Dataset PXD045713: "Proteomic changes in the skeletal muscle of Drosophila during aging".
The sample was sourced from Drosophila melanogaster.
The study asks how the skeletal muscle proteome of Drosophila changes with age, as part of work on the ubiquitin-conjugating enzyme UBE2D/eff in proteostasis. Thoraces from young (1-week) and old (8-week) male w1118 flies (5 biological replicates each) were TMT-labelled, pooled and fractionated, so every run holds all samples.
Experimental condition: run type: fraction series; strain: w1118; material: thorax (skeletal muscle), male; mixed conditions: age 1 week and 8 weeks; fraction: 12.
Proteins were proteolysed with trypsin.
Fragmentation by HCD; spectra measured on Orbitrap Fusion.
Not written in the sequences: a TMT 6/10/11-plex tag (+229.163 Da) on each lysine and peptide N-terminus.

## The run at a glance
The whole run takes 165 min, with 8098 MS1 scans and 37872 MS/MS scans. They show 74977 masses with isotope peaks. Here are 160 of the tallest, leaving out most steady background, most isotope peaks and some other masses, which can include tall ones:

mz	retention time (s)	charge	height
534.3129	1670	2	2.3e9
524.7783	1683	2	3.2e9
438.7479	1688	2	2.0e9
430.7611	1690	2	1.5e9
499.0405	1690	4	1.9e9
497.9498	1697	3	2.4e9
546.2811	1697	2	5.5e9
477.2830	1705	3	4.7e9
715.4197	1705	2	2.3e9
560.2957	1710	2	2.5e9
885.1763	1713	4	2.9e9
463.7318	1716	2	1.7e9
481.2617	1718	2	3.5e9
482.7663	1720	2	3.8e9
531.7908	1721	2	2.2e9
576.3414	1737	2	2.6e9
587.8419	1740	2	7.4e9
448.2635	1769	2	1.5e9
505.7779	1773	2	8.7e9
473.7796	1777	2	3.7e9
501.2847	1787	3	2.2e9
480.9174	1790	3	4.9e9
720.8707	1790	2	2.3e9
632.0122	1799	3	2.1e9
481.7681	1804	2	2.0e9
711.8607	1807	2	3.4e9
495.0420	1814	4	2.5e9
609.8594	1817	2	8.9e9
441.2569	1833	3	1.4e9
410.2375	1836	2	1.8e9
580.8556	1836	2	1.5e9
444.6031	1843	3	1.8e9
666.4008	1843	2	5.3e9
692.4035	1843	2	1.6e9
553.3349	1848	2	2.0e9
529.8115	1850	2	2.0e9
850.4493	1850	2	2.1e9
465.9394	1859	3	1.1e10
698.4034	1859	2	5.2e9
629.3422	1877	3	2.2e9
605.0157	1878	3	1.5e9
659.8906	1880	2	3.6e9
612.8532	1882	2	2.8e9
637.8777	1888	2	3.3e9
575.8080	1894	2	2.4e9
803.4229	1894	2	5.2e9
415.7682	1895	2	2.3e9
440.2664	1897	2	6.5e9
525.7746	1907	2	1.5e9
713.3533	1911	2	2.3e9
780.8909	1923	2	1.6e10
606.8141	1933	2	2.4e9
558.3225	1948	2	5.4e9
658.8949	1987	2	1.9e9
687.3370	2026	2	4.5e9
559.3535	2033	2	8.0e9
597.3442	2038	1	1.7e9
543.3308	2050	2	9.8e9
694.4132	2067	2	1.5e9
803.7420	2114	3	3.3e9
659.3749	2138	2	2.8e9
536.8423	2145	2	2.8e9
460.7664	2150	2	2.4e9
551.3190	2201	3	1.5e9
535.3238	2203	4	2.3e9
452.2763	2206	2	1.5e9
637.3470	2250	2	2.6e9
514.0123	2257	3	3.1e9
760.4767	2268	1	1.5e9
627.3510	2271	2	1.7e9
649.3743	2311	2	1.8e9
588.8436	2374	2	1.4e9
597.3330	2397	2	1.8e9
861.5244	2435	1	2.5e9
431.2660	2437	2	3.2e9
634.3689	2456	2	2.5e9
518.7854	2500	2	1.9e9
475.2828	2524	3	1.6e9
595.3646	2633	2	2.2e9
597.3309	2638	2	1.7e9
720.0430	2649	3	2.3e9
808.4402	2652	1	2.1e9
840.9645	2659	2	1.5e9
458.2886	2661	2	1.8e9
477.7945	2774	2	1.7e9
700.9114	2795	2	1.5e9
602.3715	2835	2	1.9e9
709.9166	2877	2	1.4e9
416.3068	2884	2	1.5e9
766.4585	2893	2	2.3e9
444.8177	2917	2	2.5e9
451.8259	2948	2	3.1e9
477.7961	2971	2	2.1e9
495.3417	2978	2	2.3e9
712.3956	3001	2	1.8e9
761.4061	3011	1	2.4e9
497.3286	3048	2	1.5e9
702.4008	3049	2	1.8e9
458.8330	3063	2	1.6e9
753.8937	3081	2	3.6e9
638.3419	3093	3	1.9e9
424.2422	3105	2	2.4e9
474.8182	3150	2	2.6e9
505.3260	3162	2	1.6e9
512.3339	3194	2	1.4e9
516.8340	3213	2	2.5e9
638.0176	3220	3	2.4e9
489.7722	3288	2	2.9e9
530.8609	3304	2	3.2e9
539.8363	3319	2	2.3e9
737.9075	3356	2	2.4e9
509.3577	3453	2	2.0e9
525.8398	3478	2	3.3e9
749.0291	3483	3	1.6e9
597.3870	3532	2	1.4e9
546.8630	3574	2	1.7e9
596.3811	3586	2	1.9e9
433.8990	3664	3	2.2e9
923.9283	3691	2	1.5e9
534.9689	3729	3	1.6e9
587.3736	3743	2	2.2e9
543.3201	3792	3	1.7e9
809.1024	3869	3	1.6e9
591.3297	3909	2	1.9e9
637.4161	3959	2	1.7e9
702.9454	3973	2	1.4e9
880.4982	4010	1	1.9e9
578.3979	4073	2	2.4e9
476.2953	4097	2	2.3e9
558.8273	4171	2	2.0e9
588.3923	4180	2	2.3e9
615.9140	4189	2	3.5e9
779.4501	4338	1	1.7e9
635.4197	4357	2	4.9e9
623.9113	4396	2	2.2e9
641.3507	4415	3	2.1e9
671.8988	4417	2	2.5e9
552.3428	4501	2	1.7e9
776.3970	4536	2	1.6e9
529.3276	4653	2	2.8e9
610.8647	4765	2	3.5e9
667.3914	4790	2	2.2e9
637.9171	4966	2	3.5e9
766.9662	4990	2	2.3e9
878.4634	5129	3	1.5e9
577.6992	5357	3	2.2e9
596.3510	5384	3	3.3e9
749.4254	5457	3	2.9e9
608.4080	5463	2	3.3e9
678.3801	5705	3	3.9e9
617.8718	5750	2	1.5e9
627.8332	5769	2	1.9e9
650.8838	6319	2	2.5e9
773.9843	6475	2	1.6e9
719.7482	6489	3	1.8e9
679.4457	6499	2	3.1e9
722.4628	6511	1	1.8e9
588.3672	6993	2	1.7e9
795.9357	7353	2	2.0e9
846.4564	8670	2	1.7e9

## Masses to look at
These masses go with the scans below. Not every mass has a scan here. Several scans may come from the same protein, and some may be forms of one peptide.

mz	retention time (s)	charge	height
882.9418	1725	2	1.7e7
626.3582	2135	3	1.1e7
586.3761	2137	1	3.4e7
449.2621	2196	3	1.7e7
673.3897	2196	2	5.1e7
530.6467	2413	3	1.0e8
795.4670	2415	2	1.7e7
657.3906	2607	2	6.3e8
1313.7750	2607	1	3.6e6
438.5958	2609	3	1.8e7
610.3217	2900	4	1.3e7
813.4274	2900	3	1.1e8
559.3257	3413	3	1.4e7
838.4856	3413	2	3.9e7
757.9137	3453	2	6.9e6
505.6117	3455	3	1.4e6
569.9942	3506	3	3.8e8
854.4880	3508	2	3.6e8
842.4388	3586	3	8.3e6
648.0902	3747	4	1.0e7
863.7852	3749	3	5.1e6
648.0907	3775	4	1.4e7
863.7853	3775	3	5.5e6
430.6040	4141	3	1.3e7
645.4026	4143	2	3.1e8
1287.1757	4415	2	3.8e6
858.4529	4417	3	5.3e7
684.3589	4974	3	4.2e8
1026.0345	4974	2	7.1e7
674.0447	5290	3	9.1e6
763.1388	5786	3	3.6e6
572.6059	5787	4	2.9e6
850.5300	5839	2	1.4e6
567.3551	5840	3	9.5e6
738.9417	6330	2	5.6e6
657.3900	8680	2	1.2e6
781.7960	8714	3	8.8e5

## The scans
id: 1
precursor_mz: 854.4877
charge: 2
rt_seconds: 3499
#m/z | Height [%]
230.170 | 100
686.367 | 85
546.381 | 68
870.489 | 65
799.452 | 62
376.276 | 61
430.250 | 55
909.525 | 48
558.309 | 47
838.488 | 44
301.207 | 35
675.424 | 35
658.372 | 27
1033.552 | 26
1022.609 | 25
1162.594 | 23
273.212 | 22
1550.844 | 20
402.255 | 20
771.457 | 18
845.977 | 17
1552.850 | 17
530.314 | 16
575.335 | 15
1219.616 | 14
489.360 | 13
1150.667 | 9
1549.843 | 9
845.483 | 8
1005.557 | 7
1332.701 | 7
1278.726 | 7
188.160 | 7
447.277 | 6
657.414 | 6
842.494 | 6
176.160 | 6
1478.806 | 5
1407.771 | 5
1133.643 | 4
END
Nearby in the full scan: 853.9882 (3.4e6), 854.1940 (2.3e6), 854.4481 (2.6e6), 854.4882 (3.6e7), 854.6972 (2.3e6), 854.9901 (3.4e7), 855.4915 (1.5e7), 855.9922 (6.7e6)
Possible sequences:
- AEQQLAYEGLK (99%)
What each peak is:
230.170 → intact tag
686.367 → b4
546.381 → y3
870.489 → b6
799.452 → b5
376.276 → y1
430.250 → b2
909.525 → y6
558.309 → b3
838.488 → y5
301.207 → b1
675.424 → y4
658.372 → a4
1033.552 → b7
1022.609 → y7
1162.594 → b8
273.212 → a1
402.255 → a2
771.457 → a5
845.977 → p-NH3++
530.314 → a3
1219.616 → b9
489.360 → y2
1150.667 → y8
845.483 → p-H2O++
1005.557 → a7
1332.701 → b10
1278.726 → y9
657.414 → y4-H2O
842.494 → a6
1407.771 → y10
1133.643 → y8-NH3

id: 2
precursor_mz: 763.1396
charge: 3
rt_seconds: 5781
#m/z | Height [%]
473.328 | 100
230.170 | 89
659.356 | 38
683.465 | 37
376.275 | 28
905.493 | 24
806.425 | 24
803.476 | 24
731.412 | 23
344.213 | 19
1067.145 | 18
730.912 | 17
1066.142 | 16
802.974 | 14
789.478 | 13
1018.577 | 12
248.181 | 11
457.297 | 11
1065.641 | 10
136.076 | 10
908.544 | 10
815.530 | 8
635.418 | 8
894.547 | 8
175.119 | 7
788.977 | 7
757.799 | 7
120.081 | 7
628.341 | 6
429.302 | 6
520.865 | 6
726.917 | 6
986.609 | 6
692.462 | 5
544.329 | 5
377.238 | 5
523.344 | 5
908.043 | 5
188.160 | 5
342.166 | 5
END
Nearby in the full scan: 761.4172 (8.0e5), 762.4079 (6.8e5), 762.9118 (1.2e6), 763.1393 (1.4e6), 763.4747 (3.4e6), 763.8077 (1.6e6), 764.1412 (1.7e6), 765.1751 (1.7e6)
Possible sequences:
- NLSDFVITQKPIPK (99%)
What each peak is:
473.328 → y2
230.170 → intact tag
659.356 → b4
683.465 → y4
376.275 → y1
905.493 → b6
806.425 → b5
803.476 → b10++ iso1
344.213 → b1
802.974 → b10++
1018.577 → b7
457.297 → b2
908.544 → b12++ iso1
635.418 → y7++
120.081 → imm(F)
429.302 → a2
520.865 → y5++
544.329 → b3
908.043 → b12++

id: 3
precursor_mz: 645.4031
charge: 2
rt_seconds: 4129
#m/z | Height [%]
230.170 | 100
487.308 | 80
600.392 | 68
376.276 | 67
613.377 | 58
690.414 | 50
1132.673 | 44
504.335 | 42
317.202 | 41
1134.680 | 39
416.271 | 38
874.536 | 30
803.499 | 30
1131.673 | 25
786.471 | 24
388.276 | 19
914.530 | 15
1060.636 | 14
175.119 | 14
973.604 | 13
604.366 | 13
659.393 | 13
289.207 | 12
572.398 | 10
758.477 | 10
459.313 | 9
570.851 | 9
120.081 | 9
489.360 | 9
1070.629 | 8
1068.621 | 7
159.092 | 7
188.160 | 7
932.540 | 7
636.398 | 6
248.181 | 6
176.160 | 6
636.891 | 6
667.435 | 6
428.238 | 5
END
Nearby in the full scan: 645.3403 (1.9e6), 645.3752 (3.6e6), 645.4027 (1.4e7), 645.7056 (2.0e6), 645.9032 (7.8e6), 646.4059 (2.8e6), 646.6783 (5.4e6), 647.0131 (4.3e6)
Possible sequences:
- SVALWQK (99%)
What each peak is:
230.170 → intact tag
487.308 → b3
600.392 → b4
376.276 → y1
690.414 → y3
504.335 → y2
317.202 → b1
416.271 → b2
874.536 → y5
803.499 → y4
786.471 → b5
388.276 → a2
914.530 → b6
973.604 → y6
289.207 → a1
572.398 → a4
758.477 → a5
459.313 → a3
159.092 → imm(W)
636.398 → p-H2O++
636.891 → p-NH3++

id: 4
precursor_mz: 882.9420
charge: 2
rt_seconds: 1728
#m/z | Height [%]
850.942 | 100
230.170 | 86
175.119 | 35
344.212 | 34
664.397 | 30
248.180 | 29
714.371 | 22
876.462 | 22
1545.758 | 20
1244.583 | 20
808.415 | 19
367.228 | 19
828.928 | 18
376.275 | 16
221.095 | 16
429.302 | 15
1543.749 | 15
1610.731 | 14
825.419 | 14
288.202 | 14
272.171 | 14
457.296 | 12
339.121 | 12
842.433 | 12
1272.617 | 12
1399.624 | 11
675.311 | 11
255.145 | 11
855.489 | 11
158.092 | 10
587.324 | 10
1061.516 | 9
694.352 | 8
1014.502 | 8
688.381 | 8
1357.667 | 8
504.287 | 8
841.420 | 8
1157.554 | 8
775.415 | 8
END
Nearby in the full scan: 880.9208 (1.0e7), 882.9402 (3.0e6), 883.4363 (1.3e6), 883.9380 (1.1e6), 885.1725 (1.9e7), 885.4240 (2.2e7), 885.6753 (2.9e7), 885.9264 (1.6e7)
Possible sequences:
- NISGSSTPSGM(+15.99)QTPR (99%)
What each peak is:
850.942 → p-CH4SO++
230.170 → intact tag
175.119 → y1
344.212 → b1
876.462 → b7
1244.583 → y13-CH4SO
429.302 → a2
825.419 → y8-CH4SO
272.171 → y2
457.296 → b2
255.145 → y2-NH3
158.092 → y1-NH3
688.381 → b5
1357.667 → y14-CH4SO
1157.554 → y12-CH4SO
775.415 → b6

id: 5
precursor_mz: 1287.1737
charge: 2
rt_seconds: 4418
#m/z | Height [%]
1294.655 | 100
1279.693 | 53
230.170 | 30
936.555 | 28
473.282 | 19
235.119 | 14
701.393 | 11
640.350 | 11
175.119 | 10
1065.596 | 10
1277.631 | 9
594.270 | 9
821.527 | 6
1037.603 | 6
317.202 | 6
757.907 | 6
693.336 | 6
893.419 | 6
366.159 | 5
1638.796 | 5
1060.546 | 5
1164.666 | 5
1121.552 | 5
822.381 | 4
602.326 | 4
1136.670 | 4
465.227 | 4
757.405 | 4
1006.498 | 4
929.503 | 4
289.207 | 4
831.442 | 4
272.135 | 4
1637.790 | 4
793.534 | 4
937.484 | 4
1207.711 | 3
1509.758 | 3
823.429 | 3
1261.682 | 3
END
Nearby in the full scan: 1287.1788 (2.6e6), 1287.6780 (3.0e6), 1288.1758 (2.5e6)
Possible sequences:
- SFKDEVDPHMVEVEALNR (99%)
What each peak is:
1294.655 → y11
1279.693 → b7
230.170 → intact tag
936.555 → b4
473.282 → y4
235.119 → internal PH
701.393 → y6
175.119 → y1
1065.596 → b5
1277.631 → y11-NH3
594.270 → internal PHMVE
821.527 → b3
1037.603 → a5
317.202 → b1
757.907 → b9++ iso1
693.336 → internal PHMVEV
366.159 → internal PHM
1638.796 → y14 iso1
1060.546 → y9
1164.666 → b6
602.326 → y5
1136.670 → a6
465.227 → internal PHMV
757.405 → b9++
929.503 → y8
289.207 → a1
272.135 → y2-NH3
1637.790 → y14
793.534 → a3
1261.682 → b7-H2O

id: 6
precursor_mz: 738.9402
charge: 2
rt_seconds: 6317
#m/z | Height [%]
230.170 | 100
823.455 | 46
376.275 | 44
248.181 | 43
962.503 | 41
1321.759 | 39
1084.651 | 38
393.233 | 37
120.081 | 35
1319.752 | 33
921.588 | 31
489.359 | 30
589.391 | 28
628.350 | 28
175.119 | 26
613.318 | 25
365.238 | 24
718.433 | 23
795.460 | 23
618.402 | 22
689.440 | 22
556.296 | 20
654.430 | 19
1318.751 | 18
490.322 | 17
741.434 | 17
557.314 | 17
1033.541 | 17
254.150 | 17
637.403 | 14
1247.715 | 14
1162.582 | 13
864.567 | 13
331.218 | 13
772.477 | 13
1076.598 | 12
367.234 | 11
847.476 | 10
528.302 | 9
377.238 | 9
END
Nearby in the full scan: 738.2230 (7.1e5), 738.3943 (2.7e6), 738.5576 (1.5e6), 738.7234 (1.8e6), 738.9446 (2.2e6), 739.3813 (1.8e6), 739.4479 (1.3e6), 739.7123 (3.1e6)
Possible sequences:
- YYGPIPVGLIR (99%)
What each peak is:
230.170 → intact tag
823.455 → b5
1084.651 → y10
393.233 → b1
921.588 → y9
175.119 → y1
613.318 → b3
365.238 → a1
795.460 → a5
556.296 → b2
654.430 → y6
254.150 → internal PVG
637.403 → y6-NH3
864.567 → y8
1076.598 → b8
367.234 → internal IPVG
528.302 → a2
Looks chimeric with: FLVEEDAEAM(+15.99)M(+15.99)AELK (3+, m/z 739.38): y1 376.275, y2 489.359, b2 490.322, b3 589.391, y3 618.402, y4 689.440, b4 718.433, b5 847.476, b6 962.503, b7 1033.541, b8 1162.582

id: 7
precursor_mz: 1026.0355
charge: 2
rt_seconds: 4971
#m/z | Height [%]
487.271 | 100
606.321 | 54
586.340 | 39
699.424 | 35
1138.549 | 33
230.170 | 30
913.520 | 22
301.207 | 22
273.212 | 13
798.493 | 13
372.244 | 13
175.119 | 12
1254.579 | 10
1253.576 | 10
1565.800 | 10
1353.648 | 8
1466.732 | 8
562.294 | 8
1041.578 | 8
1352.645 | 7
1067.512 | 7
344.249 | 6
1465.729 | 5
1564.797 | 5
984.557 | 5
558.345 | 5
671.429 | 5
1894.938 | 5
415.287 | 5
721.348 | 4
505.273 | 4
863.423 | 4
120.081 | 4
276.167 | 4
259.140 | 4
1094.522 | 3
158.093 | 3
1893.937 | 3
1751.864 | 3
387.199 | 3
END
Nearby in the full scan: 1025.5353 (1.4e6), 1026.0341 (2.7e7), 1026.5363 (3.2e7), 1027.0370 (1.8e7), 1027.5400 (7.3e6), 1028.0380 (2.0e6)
Possible sequences:
- AADVLVDAGFAADTTQTR (99%)
What each peak is:
487.271 → b3
606.321 → y5
586.340 → b4
699.424 → b5
1138.549 → y11
230.170 → intact tag
913.520 → b7
301.207 → b1
273.212 → a1
798.493 → b6
372.244 → b2
175.119 → y1
1254.579 → y12 iso1
1253.576 → y12
1565.800 → y15 iso1
1353.648 → y13 iso1
1466.732 → y14 iso1
1041.578 → b9
1352.645 → y13
1067.512 → y10
344.249 → a2
1465.729 → y14
1564.797 → y15
984.557 → b8
558.345 → a4
671.429 → a5
721.348 → y6
505.273 → y4
863.423 → y8
120.081 → imm(F)
276.167 → y2
259.140 → y2-NH3
158.093 → y1-NH3
387.199 → y3-NH3

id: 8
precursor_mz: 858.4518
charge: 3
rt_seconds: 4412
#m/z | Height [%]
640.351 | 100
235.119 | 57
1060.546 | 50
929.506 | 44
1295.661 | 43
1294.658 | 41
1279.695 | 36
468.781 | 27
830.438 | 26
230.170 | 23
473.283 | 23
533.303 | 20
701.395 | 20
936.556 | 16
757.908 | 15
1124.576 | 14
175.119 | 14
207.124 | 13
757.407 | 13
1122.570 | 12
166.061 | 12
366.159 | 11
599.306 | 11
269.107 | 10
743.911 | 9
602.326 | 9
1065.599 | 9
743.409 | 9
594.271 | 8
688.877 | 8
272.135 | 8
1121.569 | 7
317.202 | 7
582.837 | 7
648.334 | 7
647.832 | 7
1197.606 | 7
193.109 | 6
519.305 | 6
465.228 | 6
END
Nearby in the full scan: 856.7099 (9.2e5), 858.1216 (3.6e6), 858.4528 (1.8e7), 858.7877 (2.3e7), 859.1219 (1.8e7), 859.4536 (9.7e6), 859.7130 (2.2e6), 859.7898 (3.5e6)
The same neutral mass as scan 5, in a different charge state and at about the same time. The peaks in common include that scan's b9++, y1, y4, y5, y6, y8, y9 and y11.
Possible sequences:
- SFKDEVDPHMVEVEALNR (99%)
What each peak is:
640.351 → b7++
235.119 → internal PH
1060.546 → y9
929.506 → y8
1295.661 → y11 iso1
1294.658 → y11
1279.695 → b7
468.781 → b4++
830.438 → y7
230.170 → intact tag
473.283 → y4
533.303 → b5++
701.395 → y6
936.556 → b4
757.908 → b9++ iso1
175.119 → y1
207.124 → internal PH-CO
757.407 → b9++
366.159 → internal PHM
599.306 → y10++
269.107 → internal HM
602.326 → y5
1065.599 → b5
594.271 → internal PHMVE
688.877 → b8++
272.135 → y2-NH3
317.202 → b1
582.837 → b6++
648.334 → y11++ iso1
647.832 → y11++
1197.606 → y10
465.228 → internal PHMV

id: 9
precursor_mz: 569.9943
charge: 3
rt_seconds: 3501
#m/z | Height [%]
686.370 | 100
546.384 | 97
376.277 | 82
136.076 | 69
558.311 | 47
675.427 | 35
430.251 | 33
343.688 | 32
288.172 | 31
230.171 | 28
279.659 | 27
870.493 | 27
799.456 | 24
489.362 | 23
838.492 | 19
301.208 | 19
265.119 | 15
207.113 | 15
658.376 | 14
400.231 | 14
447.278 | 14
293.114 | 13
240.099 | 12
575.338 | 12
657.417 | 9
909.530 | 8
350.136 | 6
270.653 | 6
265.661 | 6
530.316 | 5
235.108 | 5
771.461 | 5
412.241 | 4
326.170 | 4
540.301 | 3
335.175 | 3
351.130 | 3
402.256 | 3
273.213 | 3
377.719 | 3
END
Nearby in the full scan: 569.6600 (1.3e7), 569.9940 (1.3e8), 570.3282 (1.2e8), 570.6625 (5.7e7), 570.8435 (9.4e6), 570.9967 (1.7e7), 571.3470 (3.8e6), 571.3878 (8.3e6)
The same neutral mass as scan 1, in a different charge state and at about the same time. Shared peaks include that scan's b5, b6, y1, y2, y3, y4, y5 and y6.
Possible sequences:
- AEQQLAYEGLK (99%)
What each peak is:
686.370 → b4
546.384 → y3
376.277 → y1
136.076 → imm(Y)
558.311 → b3
675.427 → y4
430.251 → b2
230.171 → intact tag
870.493 → b6
799.456 → b5
489.362 → y2
838.492 → y5
301.208 → b1
265.119 → internal YE-CO
207.113 → internal AY-CO
658.376 → a4
293.114 → internal YE
657.417 → y4-H2O
909.530 → y6
350.136 → internal YEG
530.316 → a3
235.108 → internal AY
771.461 → a5
412.241 → b2-H2O
540.301 → b3-H2O
402.256 → a2
273.213 → a1

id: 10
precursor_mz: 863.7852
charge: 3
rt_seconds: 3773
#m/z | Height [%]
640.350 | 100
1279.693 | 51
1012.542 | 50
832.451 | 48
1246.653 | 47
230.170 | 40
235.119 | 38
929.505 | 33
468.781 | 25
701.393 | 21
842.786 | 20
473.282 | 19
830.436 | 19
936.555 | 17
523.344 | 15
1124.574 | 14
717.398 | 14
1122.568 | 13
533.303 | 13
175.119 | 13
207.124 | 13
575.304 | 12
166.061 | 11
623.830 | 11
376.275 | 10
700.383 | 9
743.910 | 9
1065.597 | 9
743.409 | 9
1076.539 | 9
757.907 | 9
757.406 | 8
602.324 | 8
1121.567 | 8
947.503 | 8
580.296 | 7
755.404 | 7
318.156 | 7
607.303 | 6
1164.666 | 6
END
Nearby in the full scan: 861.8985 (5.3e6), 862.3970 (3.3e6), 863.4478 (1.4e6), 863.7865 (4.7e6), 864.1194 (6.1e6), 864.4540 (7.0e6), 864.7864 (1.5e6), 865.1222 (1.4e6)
Against scan 8, this peptide measures about 16.00 Da heavier. The peaks in common include that scan's b7++, b9++, y1, y4, y5, y6, y7 and y8. Moved by the same mass, divided by the ion's charge: that scan's y9 to 1076.539, y10++ to 607.303.
Possible sequences:
- SFKDEVDPHM(+15.99)VEVEALNR (99%)
What each peak is:
640.350 → b7++
1279.693 → b7
1012.542 → y9-CH4SO
1246.653 → y11-CH4SO
230.170 → intact tag
235.119 → internal PH
929.505 → y8
468.781 → b4++
701.393 → y6
473.282 → y4
830.436 → y7
936.555 → b4
533.303 → b5++
175.119 → y1
207.124 → internal PH-CO
575.304 → y10-CH4SO++
1065.597 → b5
1076.539 → y9
757.907 → b9++ iso1
757.406 → b9++
602.324 → y5
607.303 → y10++
1164.666 → b6

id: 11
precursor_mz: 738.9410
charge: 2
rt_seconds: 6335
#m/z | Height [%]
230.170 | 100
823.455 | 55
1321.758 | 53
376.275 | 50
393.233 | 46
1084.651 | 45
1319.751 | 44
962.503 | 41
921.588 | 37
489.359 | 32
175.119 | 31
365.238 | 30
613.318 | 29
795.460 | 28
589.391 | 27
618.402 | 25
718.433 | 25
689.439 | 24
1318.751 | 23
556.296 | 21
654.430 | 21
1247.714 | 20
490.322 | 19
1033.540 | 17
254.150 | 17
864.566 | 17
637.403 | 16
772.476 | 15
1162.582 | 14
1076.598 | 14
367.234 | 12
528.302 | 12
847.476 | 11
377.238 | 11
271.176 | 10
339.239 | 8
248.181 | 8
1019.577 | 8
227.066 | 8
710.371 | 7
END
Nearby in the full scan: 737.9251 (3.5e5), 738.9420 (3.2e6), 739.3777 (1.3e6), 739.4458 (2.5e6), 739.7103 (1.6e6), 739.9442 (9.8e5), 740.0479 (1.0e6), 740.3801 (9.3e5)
Same precursor as scan 6 and at about the same time. Recurring here: that scan's b3, b5, b8, y1, y6, y8, y9 and y10.
Possible sequences:
- YYGPIPVGLIR (99%)
What each peak is:
230.170 → intact tag
823.455 → b5
393.233 → b1
1084.651 → y10
921.588 → y9
175.119 → y1
365.238 → a1
613.318 → b3
795.460 → a5
556.296 → b2
654.430 → y6
254.150 → internal PVG
864.566 → y8
637.403 → y6-NH3
1076.598 → b8
367.234 → internal IPVG
528.302 → a2
271.176 → y2-NH3
1019.577 → b7
710.371 → b4
Looks chimeric with: FLVEEDAEAM(+15.99)M(+15.99)AELK (3+, m/z 739.38): y1 376.275, y2 489.359, b2 490.322, b3 589.391, y3 618.402, y4 689.439, b4 718.433, b5 847.476, b6 962.503, b7 1033.540, b8 1162.582

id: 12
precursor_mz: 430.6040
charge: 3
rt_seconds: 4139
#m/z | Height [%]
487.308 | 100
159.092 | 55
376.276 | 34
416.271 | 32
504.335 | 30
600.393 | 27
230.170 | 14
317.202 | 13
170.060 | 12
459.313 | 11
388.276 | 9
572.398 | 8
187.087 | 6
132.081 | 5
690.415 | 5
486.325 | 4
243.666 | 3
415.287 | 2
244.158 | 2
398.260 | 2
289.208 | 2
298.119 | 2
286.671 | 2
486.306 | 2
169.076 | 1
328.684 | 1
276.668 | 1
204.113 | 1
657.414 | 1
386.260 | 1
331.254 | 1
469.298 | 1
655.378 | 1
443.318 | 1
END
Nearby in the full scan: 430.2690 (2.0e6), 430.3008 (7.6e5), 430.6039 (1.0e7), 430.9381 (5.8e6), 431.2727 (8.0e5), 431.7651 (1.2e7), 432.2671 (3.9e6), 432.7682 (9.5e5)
Same neutral mass as scan 3, at another charge and at about the same time. The peaks in common include that scan's b1, b2, b3, b4, y1, y2 and y3.
Possible sequences:
- SVALWQK (99%)
What each peak is:
487.308 → b3
159.092 → imm(W)
376.276 → y1
416.271 → b2
504.335 → y2
600.393 → b4
230.170 → intact tag
317.202 → b1
459.313 → a3
388.276 → a2
572.398 → a4
690.415 → y3
486.325 → y2-H2O
244.158 → y2-NH3++
398.260 → b2-H2O
289.208 → a1
469.298 → b3-H2O

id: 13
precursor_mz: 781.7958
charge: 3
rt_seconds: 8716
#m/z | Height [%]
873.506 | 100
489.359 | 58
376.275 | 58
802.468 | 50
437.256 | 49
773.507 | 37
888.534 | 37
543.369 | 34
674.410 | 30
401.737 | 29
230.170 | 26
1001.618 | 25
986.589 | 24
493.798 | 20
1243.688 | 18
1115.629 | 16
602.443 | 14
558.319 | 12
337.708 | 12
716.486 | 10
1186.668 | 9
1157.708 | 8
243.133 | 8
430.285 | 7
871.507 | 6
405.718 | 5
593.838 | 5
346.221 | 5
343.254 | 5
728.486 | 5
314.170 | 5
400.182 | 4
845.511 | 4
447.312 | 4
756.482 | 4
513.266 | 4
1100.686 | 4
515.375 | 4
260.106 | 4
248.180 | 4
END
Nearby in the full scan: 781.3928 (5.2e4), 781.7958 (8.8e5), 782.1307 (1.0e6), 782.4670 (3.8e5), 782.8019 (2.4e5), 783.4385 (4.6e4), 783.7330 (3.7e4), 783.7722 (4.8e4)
Possible sequences:
- LSIMQAIEAGVLDGNLLK (99%)
What each peak is:
873.506 → b6
489.359 → y2
376.275 → y1
802.468 → b5
773.507 → y5
888.534 → y6
543.369 → b3
674.410 → b4
230.170 → intact tag
1001.618 → y7
986.589 → b7
1243.688 → b10
1115.629 → b8
602.443 → y3
716.486 → y4
1186.668 → b9
1157.708 → y9
243.133 → internal IE
430.285 → b2
871.507 → y6-NH3
343.254 → b1
314.170 → internal AIE
400.182 → internal LDGN
845.511 → a6
756.482 → y5-NH3
1100.686 → y8
515.375 → a3
260.106 → internal MQ

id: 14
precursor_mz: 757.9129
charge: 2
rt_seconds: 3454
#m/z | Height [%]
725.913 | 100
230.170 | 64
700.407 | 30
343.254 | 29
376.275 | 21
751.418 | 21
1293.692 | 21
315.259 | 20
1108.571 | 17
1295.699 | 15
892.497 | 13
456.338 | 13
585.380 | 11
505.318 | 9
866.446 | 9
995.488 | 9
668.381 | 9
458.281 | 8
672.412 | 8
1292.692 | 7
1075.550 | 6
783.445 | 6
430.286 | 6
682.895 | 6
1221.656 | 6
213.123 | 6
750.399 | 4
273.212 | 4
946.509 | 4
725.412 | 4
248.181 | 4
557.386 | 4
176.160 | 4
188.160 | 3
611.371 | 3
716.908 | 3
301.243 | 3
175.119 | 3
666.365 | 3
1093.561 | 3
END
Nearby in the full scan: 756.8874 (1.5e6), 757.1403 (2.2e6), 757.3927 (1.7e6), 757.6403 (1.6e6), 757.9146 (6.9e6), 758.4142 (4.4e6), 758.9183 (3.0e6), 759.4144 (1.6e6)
Possible sequences:
- ILEDM(+15.99)YEK (99%)
What each peak is:
725.913 → p-CH4SO++
230.170 → intact tag
700.407 → b4
343.254 → b1
376.275 → y1
751.418 → y4-CH4SO
315.259 → a1
1108.571 → y7-CH4SO
456.338 → b2
585.380 → b3
505.318 → y2
866.446 → y5-CH4SO
995.488 → y6-CH4SO
668.381 → y3
672.412 → a4
1075.550 → b7-CH4SO
783.445 → b5-CH4SO
946.509 → b6-CH4SO
557.386 → a3

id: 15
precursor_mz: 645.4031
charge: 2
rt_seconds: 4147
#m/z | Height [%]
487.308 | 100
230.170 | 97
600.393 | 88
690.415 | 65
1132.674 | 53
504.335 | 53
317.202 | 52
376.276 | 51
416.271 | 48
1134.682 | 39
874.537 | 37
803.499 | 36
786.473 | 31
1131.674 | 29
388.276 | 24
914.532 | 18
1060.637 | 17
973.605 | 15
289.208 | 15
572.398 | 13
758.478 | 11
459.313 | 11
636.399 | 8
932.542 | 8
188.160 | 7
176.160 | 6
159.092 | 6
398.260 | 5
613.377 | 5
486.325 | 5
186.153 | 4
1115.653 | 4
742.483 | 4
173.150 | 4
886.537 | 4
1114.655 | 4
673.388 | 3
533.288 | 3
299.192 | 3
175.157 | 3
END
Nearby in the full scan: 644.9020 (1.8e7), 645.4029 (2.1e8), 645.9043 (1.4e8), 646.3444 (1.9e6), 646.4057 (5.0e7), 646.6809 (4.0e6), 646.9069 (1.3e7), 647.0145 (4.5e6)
The same precursor as scan 3 and at about the same time. The peaks in common include scan 3's b5, b6, y1, y2, y3, y4, y5 and y6.
Possible sequences:
- SVALWQK (99%)
What each peak is:
487.308 → b3
230.170 → intact tag
600.393 → b4
690.415 → y3
504.335 → y2
317.202 → b1
376.276 → y1
416.271 → b2
874.537 → y5
803.499 → y4
786.473 → b5
388.276 → a2
914.532 → b6
973.605 → y6
289.208 → a1
572.398 → a4
758.478 → a5
459.313 → a3
636.399 → p-H2O++
159.092 → imm(W)
398.260 → b2-H2O
486.325 → y2-H2O
886.537 → a6
673.388 → y3-NH3

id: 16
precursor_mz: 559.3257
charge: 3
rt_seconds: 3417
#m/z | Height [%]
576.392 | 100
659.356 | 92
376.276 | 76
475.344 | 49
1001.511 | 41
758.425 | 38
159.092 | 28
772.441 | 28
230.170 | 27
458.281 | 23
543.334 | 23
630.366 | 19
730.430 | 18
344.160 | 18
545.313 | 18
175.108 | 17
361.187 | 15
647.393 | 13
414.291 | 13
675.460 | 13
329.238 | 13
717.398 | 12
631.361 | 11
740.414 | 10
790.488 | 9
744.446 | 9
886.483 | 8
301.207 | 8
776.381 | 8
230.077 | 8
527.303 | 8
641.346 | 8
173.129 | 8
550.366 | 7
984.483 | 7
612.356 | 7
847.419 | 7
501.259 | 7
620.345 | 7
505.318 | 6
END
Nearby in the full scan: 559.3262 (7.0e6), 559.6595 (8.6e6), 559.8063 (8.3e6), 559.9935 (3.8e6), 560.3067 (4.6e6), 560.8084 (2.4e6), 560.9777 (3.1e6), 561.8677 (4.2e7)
Possible sequences:
- VESNLNDVTVK (99%)
What each peak is:
576.392 → y3
659.356 → b4
376.276 → y1
475.344 → y2
1001.511 → b7
772.441 → b5
230.170 → intact tag
458.281 → b2
545.313 → b3
675.460 → y4
329.238 → b1
631.361 → a4
790.488 → y5
744.446 → a5
886.483 → b6
230.077 → internal ND
527.303 → b3-H2O
641.346 → b4-H2O
984.483 → b7-NH3

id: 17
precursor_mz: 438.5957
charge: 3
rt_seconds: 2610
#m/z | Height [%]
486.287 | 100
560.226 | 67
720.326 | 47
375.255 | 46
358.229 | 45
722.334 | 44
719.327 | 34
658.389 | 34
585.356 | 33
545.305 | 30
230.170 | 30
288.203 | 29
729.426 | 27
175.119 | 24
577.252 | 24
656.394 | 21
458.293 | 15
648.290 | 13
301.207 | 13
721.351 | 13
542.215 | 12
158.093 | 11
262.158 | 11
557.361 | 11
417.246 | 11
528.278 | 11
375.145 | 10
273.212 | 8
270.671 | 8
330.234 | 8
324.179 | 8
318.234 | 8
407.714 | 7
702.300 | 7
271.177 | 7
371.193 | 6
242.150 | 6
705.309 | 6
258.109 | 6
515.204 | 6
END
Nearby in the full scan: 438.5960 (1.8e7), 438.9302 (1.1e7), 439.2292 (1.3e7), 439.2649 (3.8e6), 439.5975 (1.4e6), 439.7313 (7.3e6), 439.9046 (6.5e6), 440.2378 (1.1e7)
Possible sequences:
- QQVALQEIR (99%)
What each peak is:
486.287 → b2
358.229 → b1
658.389 → y5
585.356 → b3
545.305 → y4
230.170 → intact tag
288.203 → y2
729.426 → y6
175.119 → y1
656.394 → b4
458.293 → a2
158.093 → y1-NH3
557.361 → a3
417.246 → y3
528.278 → y4-NH3
330.234 → a1
271.177 → y2-NH3
371.193 → internal LQE
242.150 → internal LQ
258.109 → internal QE

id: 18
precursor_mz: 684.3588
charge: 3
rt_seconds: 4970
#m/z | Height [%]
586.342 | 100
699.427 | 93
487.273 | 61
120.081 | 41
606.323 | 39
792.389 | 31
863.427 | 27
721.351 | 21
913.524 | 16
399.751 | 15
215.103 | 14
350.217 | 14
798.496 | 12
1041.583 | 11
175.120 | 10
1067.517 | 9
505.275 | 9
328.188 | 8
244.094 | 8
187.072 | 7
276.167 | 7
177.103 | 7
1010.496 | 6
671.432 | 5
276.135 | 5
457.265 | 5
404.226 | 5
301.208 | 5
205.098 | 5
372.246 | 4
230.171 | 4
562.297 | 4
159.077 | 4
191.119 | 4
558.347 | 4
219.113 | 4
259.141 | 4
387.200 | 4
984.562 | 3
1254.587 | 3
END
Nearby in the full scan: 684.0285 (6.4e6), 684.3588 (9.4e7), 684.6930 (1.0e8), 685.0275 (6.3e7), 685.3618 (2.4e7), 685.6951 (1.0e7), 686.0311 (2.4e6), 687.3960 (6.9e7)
The same neutral mass as scan 7, at another charge and at about the same time. Recurring here: scan 7's b9, y1, y2, y4, y5, y6, y8 and y10.
Possible sequences:
- AADVLVDAGFAADTTQTR (99%)
What each peak is:
586.342 → b4
699.427 → b5
487.273 → b3
120.081 → imm(F)
606.323 → y5
792.389 → y7
863.427 → y8
721.351 → y6
913.524 → b7
215.103 → internal DV
798.496 → b6
1041.583 → b9
175.120 → y1
1067.517 → y10
505.275 → y4
328.188 → internal DVL
244.094 → internal DAG
187.072 → internal AD
276.167 → y2
177.103 → internal GF-CO
1010.496 → y9
671.432 → a5
276.135 → internal AGF
404.226 → y3
301.208 → b1
205.098 → internal GF
372.246 → b2
230.171 → intact tag
159.077 → internal AD-CO
191.119 → internal FA-CO
558.347 → a4
219.113 → internal FA
259.141 → y2-NH3
387.200 → y3-NH3
984.562 → b8

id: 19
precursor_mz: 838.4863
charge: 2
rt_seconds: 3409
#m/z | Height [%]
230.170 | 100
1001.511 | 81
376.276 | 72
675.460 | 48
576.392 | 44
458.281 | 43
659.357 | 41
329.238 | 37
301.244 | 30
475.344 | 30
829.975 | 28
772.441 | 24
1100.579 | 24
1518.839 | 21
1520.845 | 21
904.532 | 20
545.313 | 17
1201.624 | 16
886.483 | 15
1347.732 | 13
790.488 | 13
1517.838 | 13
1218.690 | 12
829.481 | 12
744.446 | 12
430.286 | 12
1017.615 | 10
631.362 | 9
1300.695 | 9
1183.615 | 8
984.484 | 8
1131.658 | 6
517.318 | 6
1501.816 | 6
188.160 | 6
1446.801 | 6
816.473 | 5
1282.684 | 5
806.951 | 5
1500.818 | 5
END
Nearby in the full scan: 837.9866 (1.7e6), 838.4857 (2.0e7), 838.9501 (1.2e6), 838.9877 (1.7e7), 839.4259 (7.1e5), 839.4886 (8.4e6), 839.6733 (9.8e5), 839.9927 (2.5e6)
Same neutral mass as scan 16, in a different charge state and at about the same time. Recurring here: that scan's b5, b6, b7, y1, y2, y3, y4 and y5.
Possible sequences:
- VESNLNDVTVK (99%)
What each peak is:
230.170 → intact tag
1001.511 → b7
376.276 → y1
675.460 → y4
576.392 → y3
458.281 → b2
659.357 → b4
329.238 → b1
301.244 → a1
475.344 → y2
829.975 → p-NH3++
772.441 → b5
1100.579 → b8
904.532 → y6
545.313 → b3
1201.624 → b9
886.483 → b6
1347.732 → y10
790.488 → y5
1218.690 → y9
829.481 → p-H2O++
744.446 → a5
430.286 → a2
1017.615 → y7
631.362 → a4
1300.695 → b10
1183.615 → b9-H2O
984.484 → b7-NH3
1131.658 → y8
517.318 → a3
1282.684 → b10-H2O

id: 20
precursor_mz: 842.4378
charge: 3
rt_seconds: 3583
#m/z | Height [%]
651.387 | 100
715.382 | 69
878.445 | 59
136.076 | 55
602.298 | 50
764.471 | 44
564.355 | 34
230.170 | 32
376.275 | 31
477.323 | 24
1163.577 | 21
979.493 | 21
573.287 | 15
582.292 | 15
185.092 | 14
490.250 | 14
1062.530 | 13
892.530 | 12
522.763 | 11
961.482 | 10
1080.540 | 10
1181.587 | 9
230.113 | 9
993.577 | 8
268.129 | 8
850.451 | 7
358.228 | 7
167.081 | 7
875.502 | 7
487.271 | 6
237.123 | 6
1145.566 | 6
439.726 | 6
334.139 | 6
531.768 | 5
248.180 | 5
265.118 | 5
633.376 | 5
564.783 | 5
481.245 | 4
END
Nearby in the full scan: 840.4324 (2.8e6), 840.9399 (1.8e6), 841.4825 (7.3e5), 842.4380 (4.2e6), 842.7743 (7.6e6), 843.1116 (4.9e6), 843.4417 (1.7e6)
Possible sequences:
- QEDLYTTTYSTTQISSTK (99%)
What each peak is:
651.387 → y4
715.382 → b4
878.445 → b5
136.076 → imm(Y)
602.298 → b3
764.471 → y5
564.355 → y3
230.170 → intact tag
376.275 → y1
477.323 → y2
1163.577 → b8-H2O
979.493 → b6
1062.530 → b7-H2O
892.530 → y6
961.482 → b6-H2O
1080.540 → b7
1181.587 → b8
230.113 → internal TQ
993.577 → y7
850.451 → a5
358.228 → b1
875.502 → y6-NH3
487.271 → b2
237.123 → internal YT-CO
265.118 → internal YT
633.376 → y4-H2O

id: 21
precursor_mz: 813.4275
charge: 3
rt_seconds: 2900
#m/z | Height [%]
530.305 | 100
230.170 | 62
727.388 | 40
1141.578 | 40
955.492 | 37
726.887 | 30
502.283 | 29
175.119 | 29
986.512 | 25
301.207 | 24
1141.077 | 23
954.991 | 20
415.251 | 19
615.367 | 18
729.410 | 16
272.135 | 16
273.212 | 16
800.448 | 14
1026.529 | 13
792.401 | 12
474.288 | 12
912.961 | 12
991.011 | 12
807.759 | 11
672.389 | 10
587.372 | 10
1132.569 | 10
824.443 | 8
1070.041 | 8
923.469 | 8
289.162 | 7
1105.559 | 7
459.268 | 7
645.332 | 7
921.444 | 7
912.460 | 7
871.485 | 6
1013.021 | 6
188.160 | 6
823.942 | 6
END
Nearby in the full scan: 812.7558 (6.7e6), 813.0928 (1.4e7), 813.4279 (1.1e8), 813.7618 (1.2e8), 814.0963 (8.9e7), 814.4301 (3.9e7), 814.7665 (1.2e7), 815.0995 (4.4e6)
Possible sequences:
- ANSLGGAADSSKEFDAAVNR (99%)
What each peak is:
530.305 → y5
230.170 → intact tag
727.388 → y11++ iso1
955.492 → b15++ iso1
726.887 → y11++
502.283 → b3
175.119 → y1
986.512 → b9
301.207 → b1
954.991 → b15++
415.251 → b2
615.367 → b4
729.410 → b6
272.135 → y2-NH3
273.212 → a1
800.448 → b7
792.401 → y7
474.288 → a3
912.961 → y16++ iso1
807.759 → p-NH3+++
672.389 → b5
587.372 → a4
824.443 → b13++ iso1
289.162 → y2
459.268 → y4
645.332 → y6
921.444 → y8
912.460 → y16++
871.485 → b8
823.942 → b13++

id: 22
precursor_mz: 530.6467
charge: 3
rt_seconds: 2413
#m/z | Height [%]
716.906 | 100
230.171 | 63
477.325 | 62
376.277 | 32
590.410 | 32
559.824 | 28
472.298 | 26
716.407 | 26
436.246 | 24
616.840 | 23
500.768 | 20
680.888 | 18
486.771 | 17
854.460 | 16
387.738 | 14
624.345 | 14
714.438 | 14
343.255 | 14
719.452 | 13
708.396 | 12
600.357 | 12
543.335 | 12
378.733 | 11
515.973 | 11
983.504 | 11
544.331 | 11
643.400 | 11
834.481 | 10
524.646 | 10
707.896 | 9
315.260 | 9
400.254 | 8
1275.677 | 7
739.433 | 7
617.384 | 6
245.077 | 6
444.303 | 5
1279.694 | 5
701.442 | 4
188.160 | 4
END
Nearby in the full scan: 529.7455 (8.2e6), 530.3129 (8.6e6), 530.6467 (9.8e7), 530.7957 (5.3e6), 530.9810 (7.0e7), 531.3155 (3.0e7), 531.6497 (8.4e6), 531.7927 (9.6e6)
Possible sequences:
- LEAGRDELTK (99%)
What each peak is:
230.171 → intact tag
477.325 → y2
376.277 → y1
590.410 → y3
559.824 → y8++
472.298 → b2
436.246 → b6++
500.768 → b7++
854.460 → b6-NH3
624.345 → y9++
343.255 → b1
719.452 → y4
600.357 → b4
543.335 → b3
378.733 → b5++
983.504 → b7-NH3
834.481 → y5
524.646 → p-H2O+++
315.260 → a1
739.433 → b5-NH3
245.077 → internal DE
444.303 → a2
701.442 → y4-H2O

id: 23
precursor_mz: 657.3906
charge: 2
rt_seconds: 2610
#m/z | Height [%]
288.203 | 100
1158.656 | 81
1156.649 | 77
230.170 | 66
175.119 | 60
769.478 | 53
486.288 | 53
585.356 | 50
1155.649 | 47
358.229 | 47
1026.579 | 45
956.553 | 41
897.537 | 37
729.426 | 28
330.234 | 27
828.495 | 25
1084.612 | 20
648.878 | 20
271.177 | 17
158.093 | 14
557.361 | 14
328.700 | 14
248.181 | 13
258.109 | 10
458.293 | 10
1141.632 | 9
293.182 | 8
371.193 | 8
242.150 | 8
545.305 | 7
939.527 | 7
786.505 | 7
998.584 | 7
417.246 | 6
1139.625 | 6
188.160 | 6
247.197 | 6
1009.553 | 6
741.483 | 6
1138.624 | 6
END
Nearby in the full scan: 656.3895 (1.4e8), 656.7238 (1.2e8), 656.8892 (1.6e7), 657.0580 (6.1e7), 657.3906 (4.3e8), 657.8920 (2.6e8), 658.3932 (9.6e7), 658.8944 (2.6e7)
Same neutral mass as scan 17, at another charge and at about the same time. Recurring here: scan 17's b1, b2, b3, y1, y2, y3, y4 and y6.
Possible sequences:
- QQVALQEIR (99%)
What each peak is:
288.203 → y2
230.170 → intact tag
175.119 → y1
769.478 → b5
486.288 → b2
585.356 → b3
358.229 → b1
1026.579 → b7
956.553 → y8
897.537 → b6
729.426 → y6
330.234 → a1
828.495 → y7
648.878 → p-NH3++
271.177 → y2-NH3
158.093 → y1-NH3
557.361 → a3
258.109 → internal QE
458.293 → a2
371.193 → internal LQE
242.150 → internal LQ
545.305 → y4
939.527 → y8-NH3
998.584 → a7
417.246 → y3
1009.553 → b7-NH3
741.483 → a5

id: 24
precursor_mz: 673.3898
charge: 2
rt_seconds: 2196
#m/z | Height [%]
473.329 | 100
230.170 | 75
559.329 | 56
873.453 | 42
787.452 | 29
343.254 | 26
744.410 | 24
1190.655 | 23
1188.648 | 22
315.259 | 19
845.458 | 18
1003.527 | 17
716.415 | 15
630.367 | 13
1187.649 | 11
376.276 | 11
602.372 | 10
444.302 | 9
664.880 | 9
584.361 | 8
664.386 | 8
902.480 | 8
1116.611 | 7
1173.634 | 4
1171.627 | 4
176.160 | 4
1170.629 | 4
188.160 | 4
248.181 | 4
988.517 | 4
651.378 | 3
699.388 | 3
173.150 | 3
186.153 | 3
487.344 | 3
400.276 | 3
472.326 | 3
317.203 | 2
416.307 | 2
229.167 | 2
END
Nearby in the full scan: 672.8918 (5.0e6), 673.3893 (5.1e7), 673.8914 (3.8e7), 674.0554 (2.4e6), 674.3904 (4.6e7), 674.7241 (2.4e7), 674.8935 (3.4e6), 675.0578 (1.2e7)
Possible sequences:
- LTDANEPK (99%)
What each peak is:
473.329 → y2
230.170 → intact tag
559.329 → b3
873.453 → b6
787.452 → y5
343.254 → b1
744.410 → b5
315.259 → a1
845.458 → a6
1003.527 → y7
716.415 → y4
630.367 → b4
376.276 → y1
602.372 → y3
444.302 → b2
664.880 → p-NH3++
584.361 → y3-H2O
664.386 → p-H2O++
902.480 → y6
699.388 → y4-NH3
416.307 → a2

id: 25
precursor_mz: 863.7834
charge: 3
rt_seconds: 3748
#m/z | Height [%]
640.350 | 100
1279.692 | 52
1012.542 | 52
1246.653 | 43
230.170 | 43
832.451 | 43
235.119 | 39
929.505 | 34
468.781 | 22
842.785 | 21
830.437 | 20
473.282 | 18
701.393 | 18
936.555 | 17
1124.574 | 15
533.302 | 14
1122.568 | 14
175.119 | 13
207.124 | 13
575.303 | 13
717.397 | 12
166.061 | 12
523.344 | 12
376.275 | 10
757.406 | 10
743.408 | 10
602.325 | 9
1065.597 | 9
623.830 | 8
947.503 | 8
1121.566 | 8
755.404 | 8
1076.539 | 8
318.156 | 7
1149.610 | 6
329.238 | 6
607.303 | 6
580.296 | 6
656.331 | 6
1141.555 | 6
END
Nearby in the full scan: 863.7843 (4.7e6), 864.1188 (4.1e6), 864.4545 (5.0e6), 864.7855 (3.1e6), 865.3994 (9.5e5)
The same precursor as scan 10 and at about the same time. Shared peaks include that scan's y1, y4, y5, y6, y7, y8, y9 and y10++.
Possible sequences:
- SFKDEVDPHM(+15.99)VEVEALNR (99%)
What each peak is:
640.350 → b7++
1279.692 → b7
1012.542 → y9-CH4SO
1246.653 → y11-CH4SO
230.170 → intact tag
235.119 → internal PH
929.505 → y8
468.781 → b4++
830.437 → y7
473.282 → y4
701.393 → y6
936.555 → b4
533.302 → b5++
175.119 → y1
207.124 → internal PH-CO
575.303 → y10-CH4SO++
757.406 → b9++
602.325 → y5
1065.597 → b5
1076.539 → y9
607.303 → y10++

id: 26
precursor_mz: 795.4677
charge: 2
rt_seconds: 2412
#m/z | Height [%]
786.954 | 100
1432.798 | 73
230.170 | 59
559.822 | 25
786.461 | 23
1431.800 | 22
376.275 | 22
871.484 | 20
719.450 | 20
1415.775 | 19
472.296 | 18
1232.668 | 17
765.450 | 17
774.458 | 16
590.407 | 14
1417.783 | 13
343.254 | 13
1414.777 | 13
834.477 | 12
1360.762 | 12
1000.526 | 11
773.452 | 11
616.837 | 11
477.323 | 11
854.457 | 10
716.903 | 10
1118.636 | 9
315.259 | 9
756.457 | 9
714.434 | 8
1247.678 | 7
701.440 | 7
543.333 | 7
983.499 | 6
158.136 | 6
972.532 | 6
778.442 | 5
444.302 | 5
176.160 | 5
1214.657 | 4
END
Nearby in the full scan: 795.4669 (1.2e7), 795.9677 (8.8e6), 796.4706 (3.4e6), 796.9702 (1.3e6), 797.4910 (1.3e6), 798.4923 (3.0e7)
Same neutral mass as scan 22, at another charge and at about the same time. Shared peaks include that scan's b2, b3, y1, y2, y3, y4, y5 and y8++.
Possible sequences:
- LEAGRDELTK (99%)
What each peak is:
786.954 → p-NH3++
230.170 → intact tag
559.822 → y8++
786.461 → p-H2O++
376.275 → y1
871.484 → b6
719.450 → y4
472.296 → b2
590.407 → y3
343.254 → b1
834.477 → y5
1000.526 → b7
477.323 → y2
854.457 → b6-NH3
1118.636 → y8
315.259 → a1
756.457 → b5
1247.678 → y9
701.440 → y4-H2O
543.333 → b3
983.499 → b7-NH3
972.532 → a7
444.302 → a2
1214.657 → b9

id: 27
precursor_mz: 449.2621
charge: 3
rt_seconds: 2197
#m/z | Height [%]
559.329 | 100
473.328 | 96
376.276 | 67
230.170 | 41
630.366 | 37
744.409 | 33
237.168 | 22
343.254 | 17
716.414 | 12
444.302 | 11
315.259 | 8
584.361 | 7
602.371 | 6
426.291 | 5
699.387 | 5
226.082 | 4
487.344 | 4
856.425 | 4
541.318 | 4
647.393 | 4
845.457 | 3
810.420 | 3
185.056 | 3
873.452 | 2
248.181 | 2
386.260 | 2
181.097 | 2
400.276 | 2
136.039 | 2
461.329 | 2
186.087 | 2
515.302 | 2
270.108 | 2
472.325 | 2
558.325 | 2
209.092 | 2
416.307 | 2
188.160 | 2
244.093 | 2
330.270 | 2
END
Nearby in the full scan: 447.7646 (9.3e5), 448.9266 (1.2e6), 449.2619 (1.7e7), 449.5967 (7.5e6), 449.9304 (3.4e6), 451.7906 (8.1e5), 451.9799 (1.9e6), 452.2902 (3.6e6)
The same neutral mass as scan 24, in a different charge state and at about the same time. Shared peaks include scan 24's b3, b4, b5, b6, y1, y2, y3 and y4.
Possible sequences:
- LTDANEPK (99%)
What each peak is:
559.329 → b3
473.328 → y2
376.276 → y1
230.170 → intact tag
630.366 → b4
744.409 → b5
237.168 → y2++
343.254 → b1
716.414 → y4
444.302 → b2
315.259 → a1
584.361 → y3-H2O
602.371 → y3
426.291 → b2-H2O
699.387 → y4-NH3
226.082 → internal NE-H2O
856.425 → b6-NH3
541.318 → b3-H2O
845.457 → a6
873.452 → b6
186.087 → internal AN
416.307 → a2
244.093 → internal NE

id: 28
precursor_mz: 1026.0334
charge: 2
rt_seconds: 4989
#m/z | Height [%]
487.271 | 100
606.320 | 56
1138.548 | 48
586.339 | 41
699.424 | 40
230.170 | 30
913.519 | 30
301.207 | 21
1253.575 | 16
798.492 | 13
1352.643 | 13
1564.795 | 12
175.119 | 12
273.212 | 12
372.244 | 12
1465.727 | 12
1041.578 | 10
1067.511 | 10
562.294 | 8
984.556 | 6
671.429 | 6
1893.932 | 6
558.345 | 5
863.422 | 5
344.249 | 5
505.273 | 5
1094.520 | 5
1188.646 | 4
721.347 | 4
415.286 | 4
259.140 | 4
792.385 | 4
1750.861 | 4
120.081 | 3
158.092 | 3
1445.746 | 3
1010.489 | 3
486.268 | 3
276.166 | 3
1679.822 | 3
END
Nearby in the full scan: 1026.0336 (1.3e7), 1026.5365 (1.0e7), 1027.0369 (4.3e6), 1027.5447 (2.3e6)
Same neutral mass as scan 18, in a different charge state and at about the same time. The peaks in common include that scan's y2, y4, y5, y6, y7, y8, y9 and y10.
Possible sequences:
- AADVLVDAGFAADTTQTR (99%)
What each peak is:
487.271 → b3
606.320 → y5
1138.548 → y11
586.339 → b4
699.424 → b5
230.170 → intact tag
913.519 → b7
301.207 → b1
1253.575 → y12
798.492 → b6
1352.643 → y13
1564.795 → y15
175.119 → y1
273.212 → a1
372.244 → b2
1465.727 → y14
1041.578 → b9
1067.511 → y10
984.556 → b8
671.429 → a5
558.345 → a4
863.422 → y8
344.249 → a2
505.273 → y4
1188.646 → b10
721.347 → y6
259.140 → y2-NH3
792.385 → y7
1750.861 → y17
120.081 → imm(F)
158.092 → y1-NH3
1445.746 → b13
1010.489 → y9
276.166 → y2
1679.822 → y16

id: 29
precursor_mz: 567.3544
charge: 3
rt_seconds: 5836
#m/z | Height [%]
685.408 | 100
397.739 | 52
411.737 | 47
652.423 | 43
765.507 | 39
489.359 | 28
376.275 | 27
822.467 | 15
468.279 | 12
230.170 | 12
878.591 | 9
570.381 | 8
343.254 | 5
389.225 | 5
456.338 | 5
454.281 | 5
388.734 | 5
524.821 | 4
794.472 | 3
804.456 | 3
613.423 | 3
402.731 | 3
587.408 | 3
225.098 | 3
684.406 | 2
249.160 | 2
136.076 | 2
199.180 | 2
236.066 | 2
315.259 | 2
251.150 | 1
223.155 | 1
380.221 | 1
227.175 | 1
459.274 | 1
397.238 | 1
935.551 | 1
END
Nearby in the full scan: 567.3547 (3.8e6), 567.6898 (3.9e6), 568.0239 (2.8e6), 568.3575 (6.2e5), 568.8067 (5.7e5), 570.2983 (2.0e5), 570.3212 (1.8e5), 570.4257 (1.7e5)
Possible sequences:
- LLNDHLLYLK (99%)
What each peak is:
685.408 → b4
411.737 → b5++
652.423 → y3
765.507 → y4
489.359 → y2
376.275 → y1
822.467 → b5
468.279 → b6++
230.170 → intact tag
878.591 → y5
570.381 → b3
343.254 → b1
456.338 → b2
524.821 → b7++
794.472 → a5
804.456 → b5-H2O
402.731 → b5-H2O++
136.076 → imm(Y)
199.180 → internal LL-CO
315.259 → a1
251.150 → internal HL
223.155 → internal HL-CO
227.175 → internal LL
459.274 → b6-H2O++
935.551 → b6

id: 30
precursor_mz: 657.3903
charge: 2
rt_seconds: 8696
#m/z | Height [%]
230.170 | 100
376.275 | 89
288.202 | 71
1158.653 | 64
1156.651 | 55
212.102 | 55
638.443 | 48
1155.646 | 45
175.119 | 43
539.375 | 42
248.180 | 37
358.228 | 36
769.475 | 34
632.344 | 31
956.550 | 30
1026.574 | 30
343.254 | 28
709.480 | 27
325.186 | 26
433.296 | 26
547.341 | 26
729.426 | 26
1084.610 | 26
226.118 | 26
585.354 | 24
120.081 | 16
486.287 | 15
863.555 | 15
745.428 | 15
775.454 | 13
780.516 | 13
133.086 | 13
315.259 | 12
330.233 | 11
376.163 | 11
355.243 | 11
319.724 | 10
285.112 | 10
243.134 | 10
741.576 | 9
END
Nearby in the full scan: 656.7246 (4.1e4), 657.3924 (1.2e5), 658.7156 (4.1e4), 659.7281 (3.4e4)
The same precursor as scan 23, but 101 min later. Shared peaks include scan 23's b2, b3, b5, b7, y1, y2, y6 and y8.
Possible sequences:
- QQVALQEIR (98%)
What each peak is:
230.170 → intact tag
288.202 → y2
175.119 → y1
358.228 → b1
769.475 → b5
956.550 → y8
1026.574 → b7
729.426 → y6
585.354 → b3
486.287 → b2
330.233 → a1

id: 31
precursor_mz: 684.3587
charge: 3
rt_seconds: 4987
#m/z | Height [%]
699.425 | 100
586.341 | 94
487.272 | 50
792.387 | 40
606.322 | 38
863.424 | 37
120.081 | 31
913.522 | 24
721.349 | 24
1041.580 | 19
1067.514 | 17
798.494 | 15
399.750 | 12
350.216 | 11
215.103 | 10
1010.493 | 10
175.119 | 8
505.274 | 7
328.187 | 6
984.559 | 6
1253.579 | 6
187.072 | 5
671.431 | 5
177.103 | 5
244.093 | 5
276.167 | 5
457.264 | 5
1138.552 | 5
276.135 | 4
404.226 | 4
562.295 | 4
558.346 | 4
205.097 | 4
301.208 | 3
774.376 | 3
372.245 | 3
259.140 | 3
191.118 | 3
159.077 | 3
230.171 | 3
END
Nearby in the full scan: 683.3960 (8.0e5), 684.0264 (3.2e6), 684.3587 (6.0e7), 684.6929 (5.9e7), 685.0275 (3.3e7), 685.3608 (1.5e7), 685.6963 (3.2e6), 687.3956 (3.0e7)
The same precursor as scan 18 and at about the same time. Recurring here: that scan's y3, y4, y5, y6, y7, y8, y9 and y10.
Possible sequences:
- AADVLVDAGFAADTTQTR (99%)
What each peak is:
699.425 → b5
586.341 → b4
487.272 → b3
792.387 → y7
606.322 → y5
863.424 → y8
120.081 → imm(F)
913.522 → b7
721.349 → y6
1041.580 → b9
1067.514 → y10
798.494 → b6
215.103 → internal DV
1010.493 → y9
175.119 → y1
505.274 → y4
328.187 → internal DVL
984.559 → b8
1253.579 → y12
187.072 → internal AD
671.431 → a5
177.103 → internal GF-CO
244.093 → internal DAG
276.167 → y2
1138.552 → y11
276.135 → internal AGF
404.226 → y3
558.346 → a4
205.097 → internal GF
301.208 → b1
774.376 → y7-H2O
372.245 → b2
259.140 → y2-NH3
159.077 → internal AD-CO
230.171 → intact tag

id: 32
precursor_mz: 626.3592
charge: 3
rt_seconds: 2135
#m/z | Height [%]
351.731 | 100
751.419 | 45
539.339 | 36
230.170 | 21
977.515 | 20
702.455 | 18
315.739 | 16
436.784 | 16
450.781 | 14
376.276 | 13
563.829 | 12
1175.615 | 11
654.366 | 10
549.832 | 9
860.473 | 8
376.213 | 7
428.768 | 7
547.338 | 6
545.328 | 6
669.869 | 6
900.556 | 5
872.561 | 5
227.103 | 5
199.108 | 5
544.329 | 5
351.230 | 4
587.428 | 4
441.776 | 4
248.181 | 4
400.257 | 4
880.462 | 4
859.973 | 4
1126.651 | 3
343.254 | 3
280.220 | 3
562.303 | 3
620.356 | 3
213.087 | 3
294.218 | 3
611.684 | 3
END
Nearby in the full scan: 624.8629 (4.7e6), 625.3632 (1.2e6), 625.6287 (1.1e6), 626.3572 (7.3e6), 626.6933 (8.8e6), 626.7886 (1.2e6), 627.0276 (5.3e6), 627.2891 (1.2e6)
Possible sequences:
- KDPTPEPDYK (99%)
What each peak is:
351.731 → b2++
751.419 → y4
539.339 → y2
230.170 → intact tag
977.515 → y6
702.455 → b2
450.781 → b4++
376.276 → y1
563.829 → b6++
1175.615 → y8
654.366 → y3
376.213 → y4++
669.869 → b8++
900.556 → b4
872.561 → a4
227.103 → internal PE
199.108 → internal PT
587.428 → b1
441.776 → b4-H2O++
400.257 → b3++
880.462 → y5
1126.651 → b6
620.356 → p-H2O+++
213.087 → internal DP
294.218 → b1++

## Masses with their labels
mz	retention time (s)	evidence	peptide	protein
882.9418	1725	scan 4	NISGSSTPSGM(+15.99)QTPR	shot
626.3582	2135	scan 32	KDPTPEPDYK	shot
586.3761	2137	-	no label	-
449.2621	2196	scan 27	LTDANEPK	shot
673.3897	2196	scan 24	LTDANEPK	shot
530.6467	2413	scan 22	LEAGRDELTK	shot
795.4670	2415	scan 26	LEAGRDELTK	shot
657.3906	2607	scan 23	QQVALQEIR	shot
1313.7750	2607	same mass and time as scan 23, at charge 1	QQVALQEIR	shot
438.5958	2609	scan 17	QQVALQEIR	shot
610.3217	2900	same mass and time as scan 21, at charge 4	ANSLGGAADSSKEFDAAVNR	shot
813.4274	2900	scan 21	ANSLGGAADSSKEFDAAVNR	shot
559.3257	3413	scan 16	VESNLNDVTVK	shot
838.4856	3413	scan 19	VESNLNDVTVK	shot
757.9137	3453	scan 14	ILEDM(+15.99)YEK	shot
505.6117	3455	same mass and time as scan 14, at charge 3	ILEDM(+15.99)YEK	shot
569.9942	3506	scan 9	AEQQLAYEGLK	shot
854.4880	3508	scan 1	AEQQLAYEGLK	shot
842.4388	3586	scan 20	QEDLYTTTYSTTQISSTK	shot
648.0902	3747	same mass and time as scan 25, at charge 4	SFKDEVDPHM(+15.99)VEVEALNR	shot
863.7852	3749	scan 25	SFKDEVDPHM(+15.99)VEVEALNR	shot
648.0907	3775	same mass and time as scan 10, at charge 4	SFKDEVDPHM(+15.99)VEVEALNR	shot
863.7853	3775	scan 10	SFKDEVDPHM(+15.99)VEVEALNR	shot
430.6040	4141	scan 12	SVALWQK	shot
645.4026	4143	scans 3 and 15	SVALWQK	shot
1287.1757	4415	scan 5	SFKDEVDPHMVEVEALNR	shot
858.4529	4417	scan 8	SFKDEVDPHMVEVEALNR	shot
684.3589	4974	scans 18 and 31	AADVLVDAGFAADTTQTR	shot
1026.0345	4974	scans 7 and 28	AADVLVDAGFAADTTQTR	shot
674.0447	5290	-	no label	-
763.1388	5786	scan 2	NLSDFVITQKPIPK	shot
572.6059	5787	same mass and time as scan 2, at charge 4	NLSDFVITQKPIPK	shot
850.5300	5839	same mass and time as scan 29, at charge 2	LLNDHLLYLK	shot
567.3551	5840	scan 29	LLNDHLLYLK	shot
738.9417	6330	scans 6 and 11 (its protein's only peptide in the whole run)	YYGPIPVGLIR	Mitochondrial inner membrane protease subunit (B3DML2) (rests on one peptide)
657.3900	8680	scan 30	QQVALQEIR	shot
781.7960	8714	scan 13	LSIMQAIEAGVLDGNLLK	shot

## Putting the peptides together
- Scans 1, 2, 3, 4, 5, 7, 8, 9, 10, 12, 13, 14, 15, 16, 17, 18, 19, 20, 21, 22, 23, 24, 25, 26, 27, 28, 29, 30, 31 and 32: 16 peptides of Short stop, isoform H (shot, A1Z9J3). These scans cover residues 949-955, 1427-1444, 1785-1802, 2739-2752, 3135-3144, 4911-4918, 5051-5060, 5384-5394, 5519-5529, 5732-5739, 5894-5913, 6395-6412, 7348-7356, 7463-7480, 8339-8348 and 8761-8775 of its 8805 residues.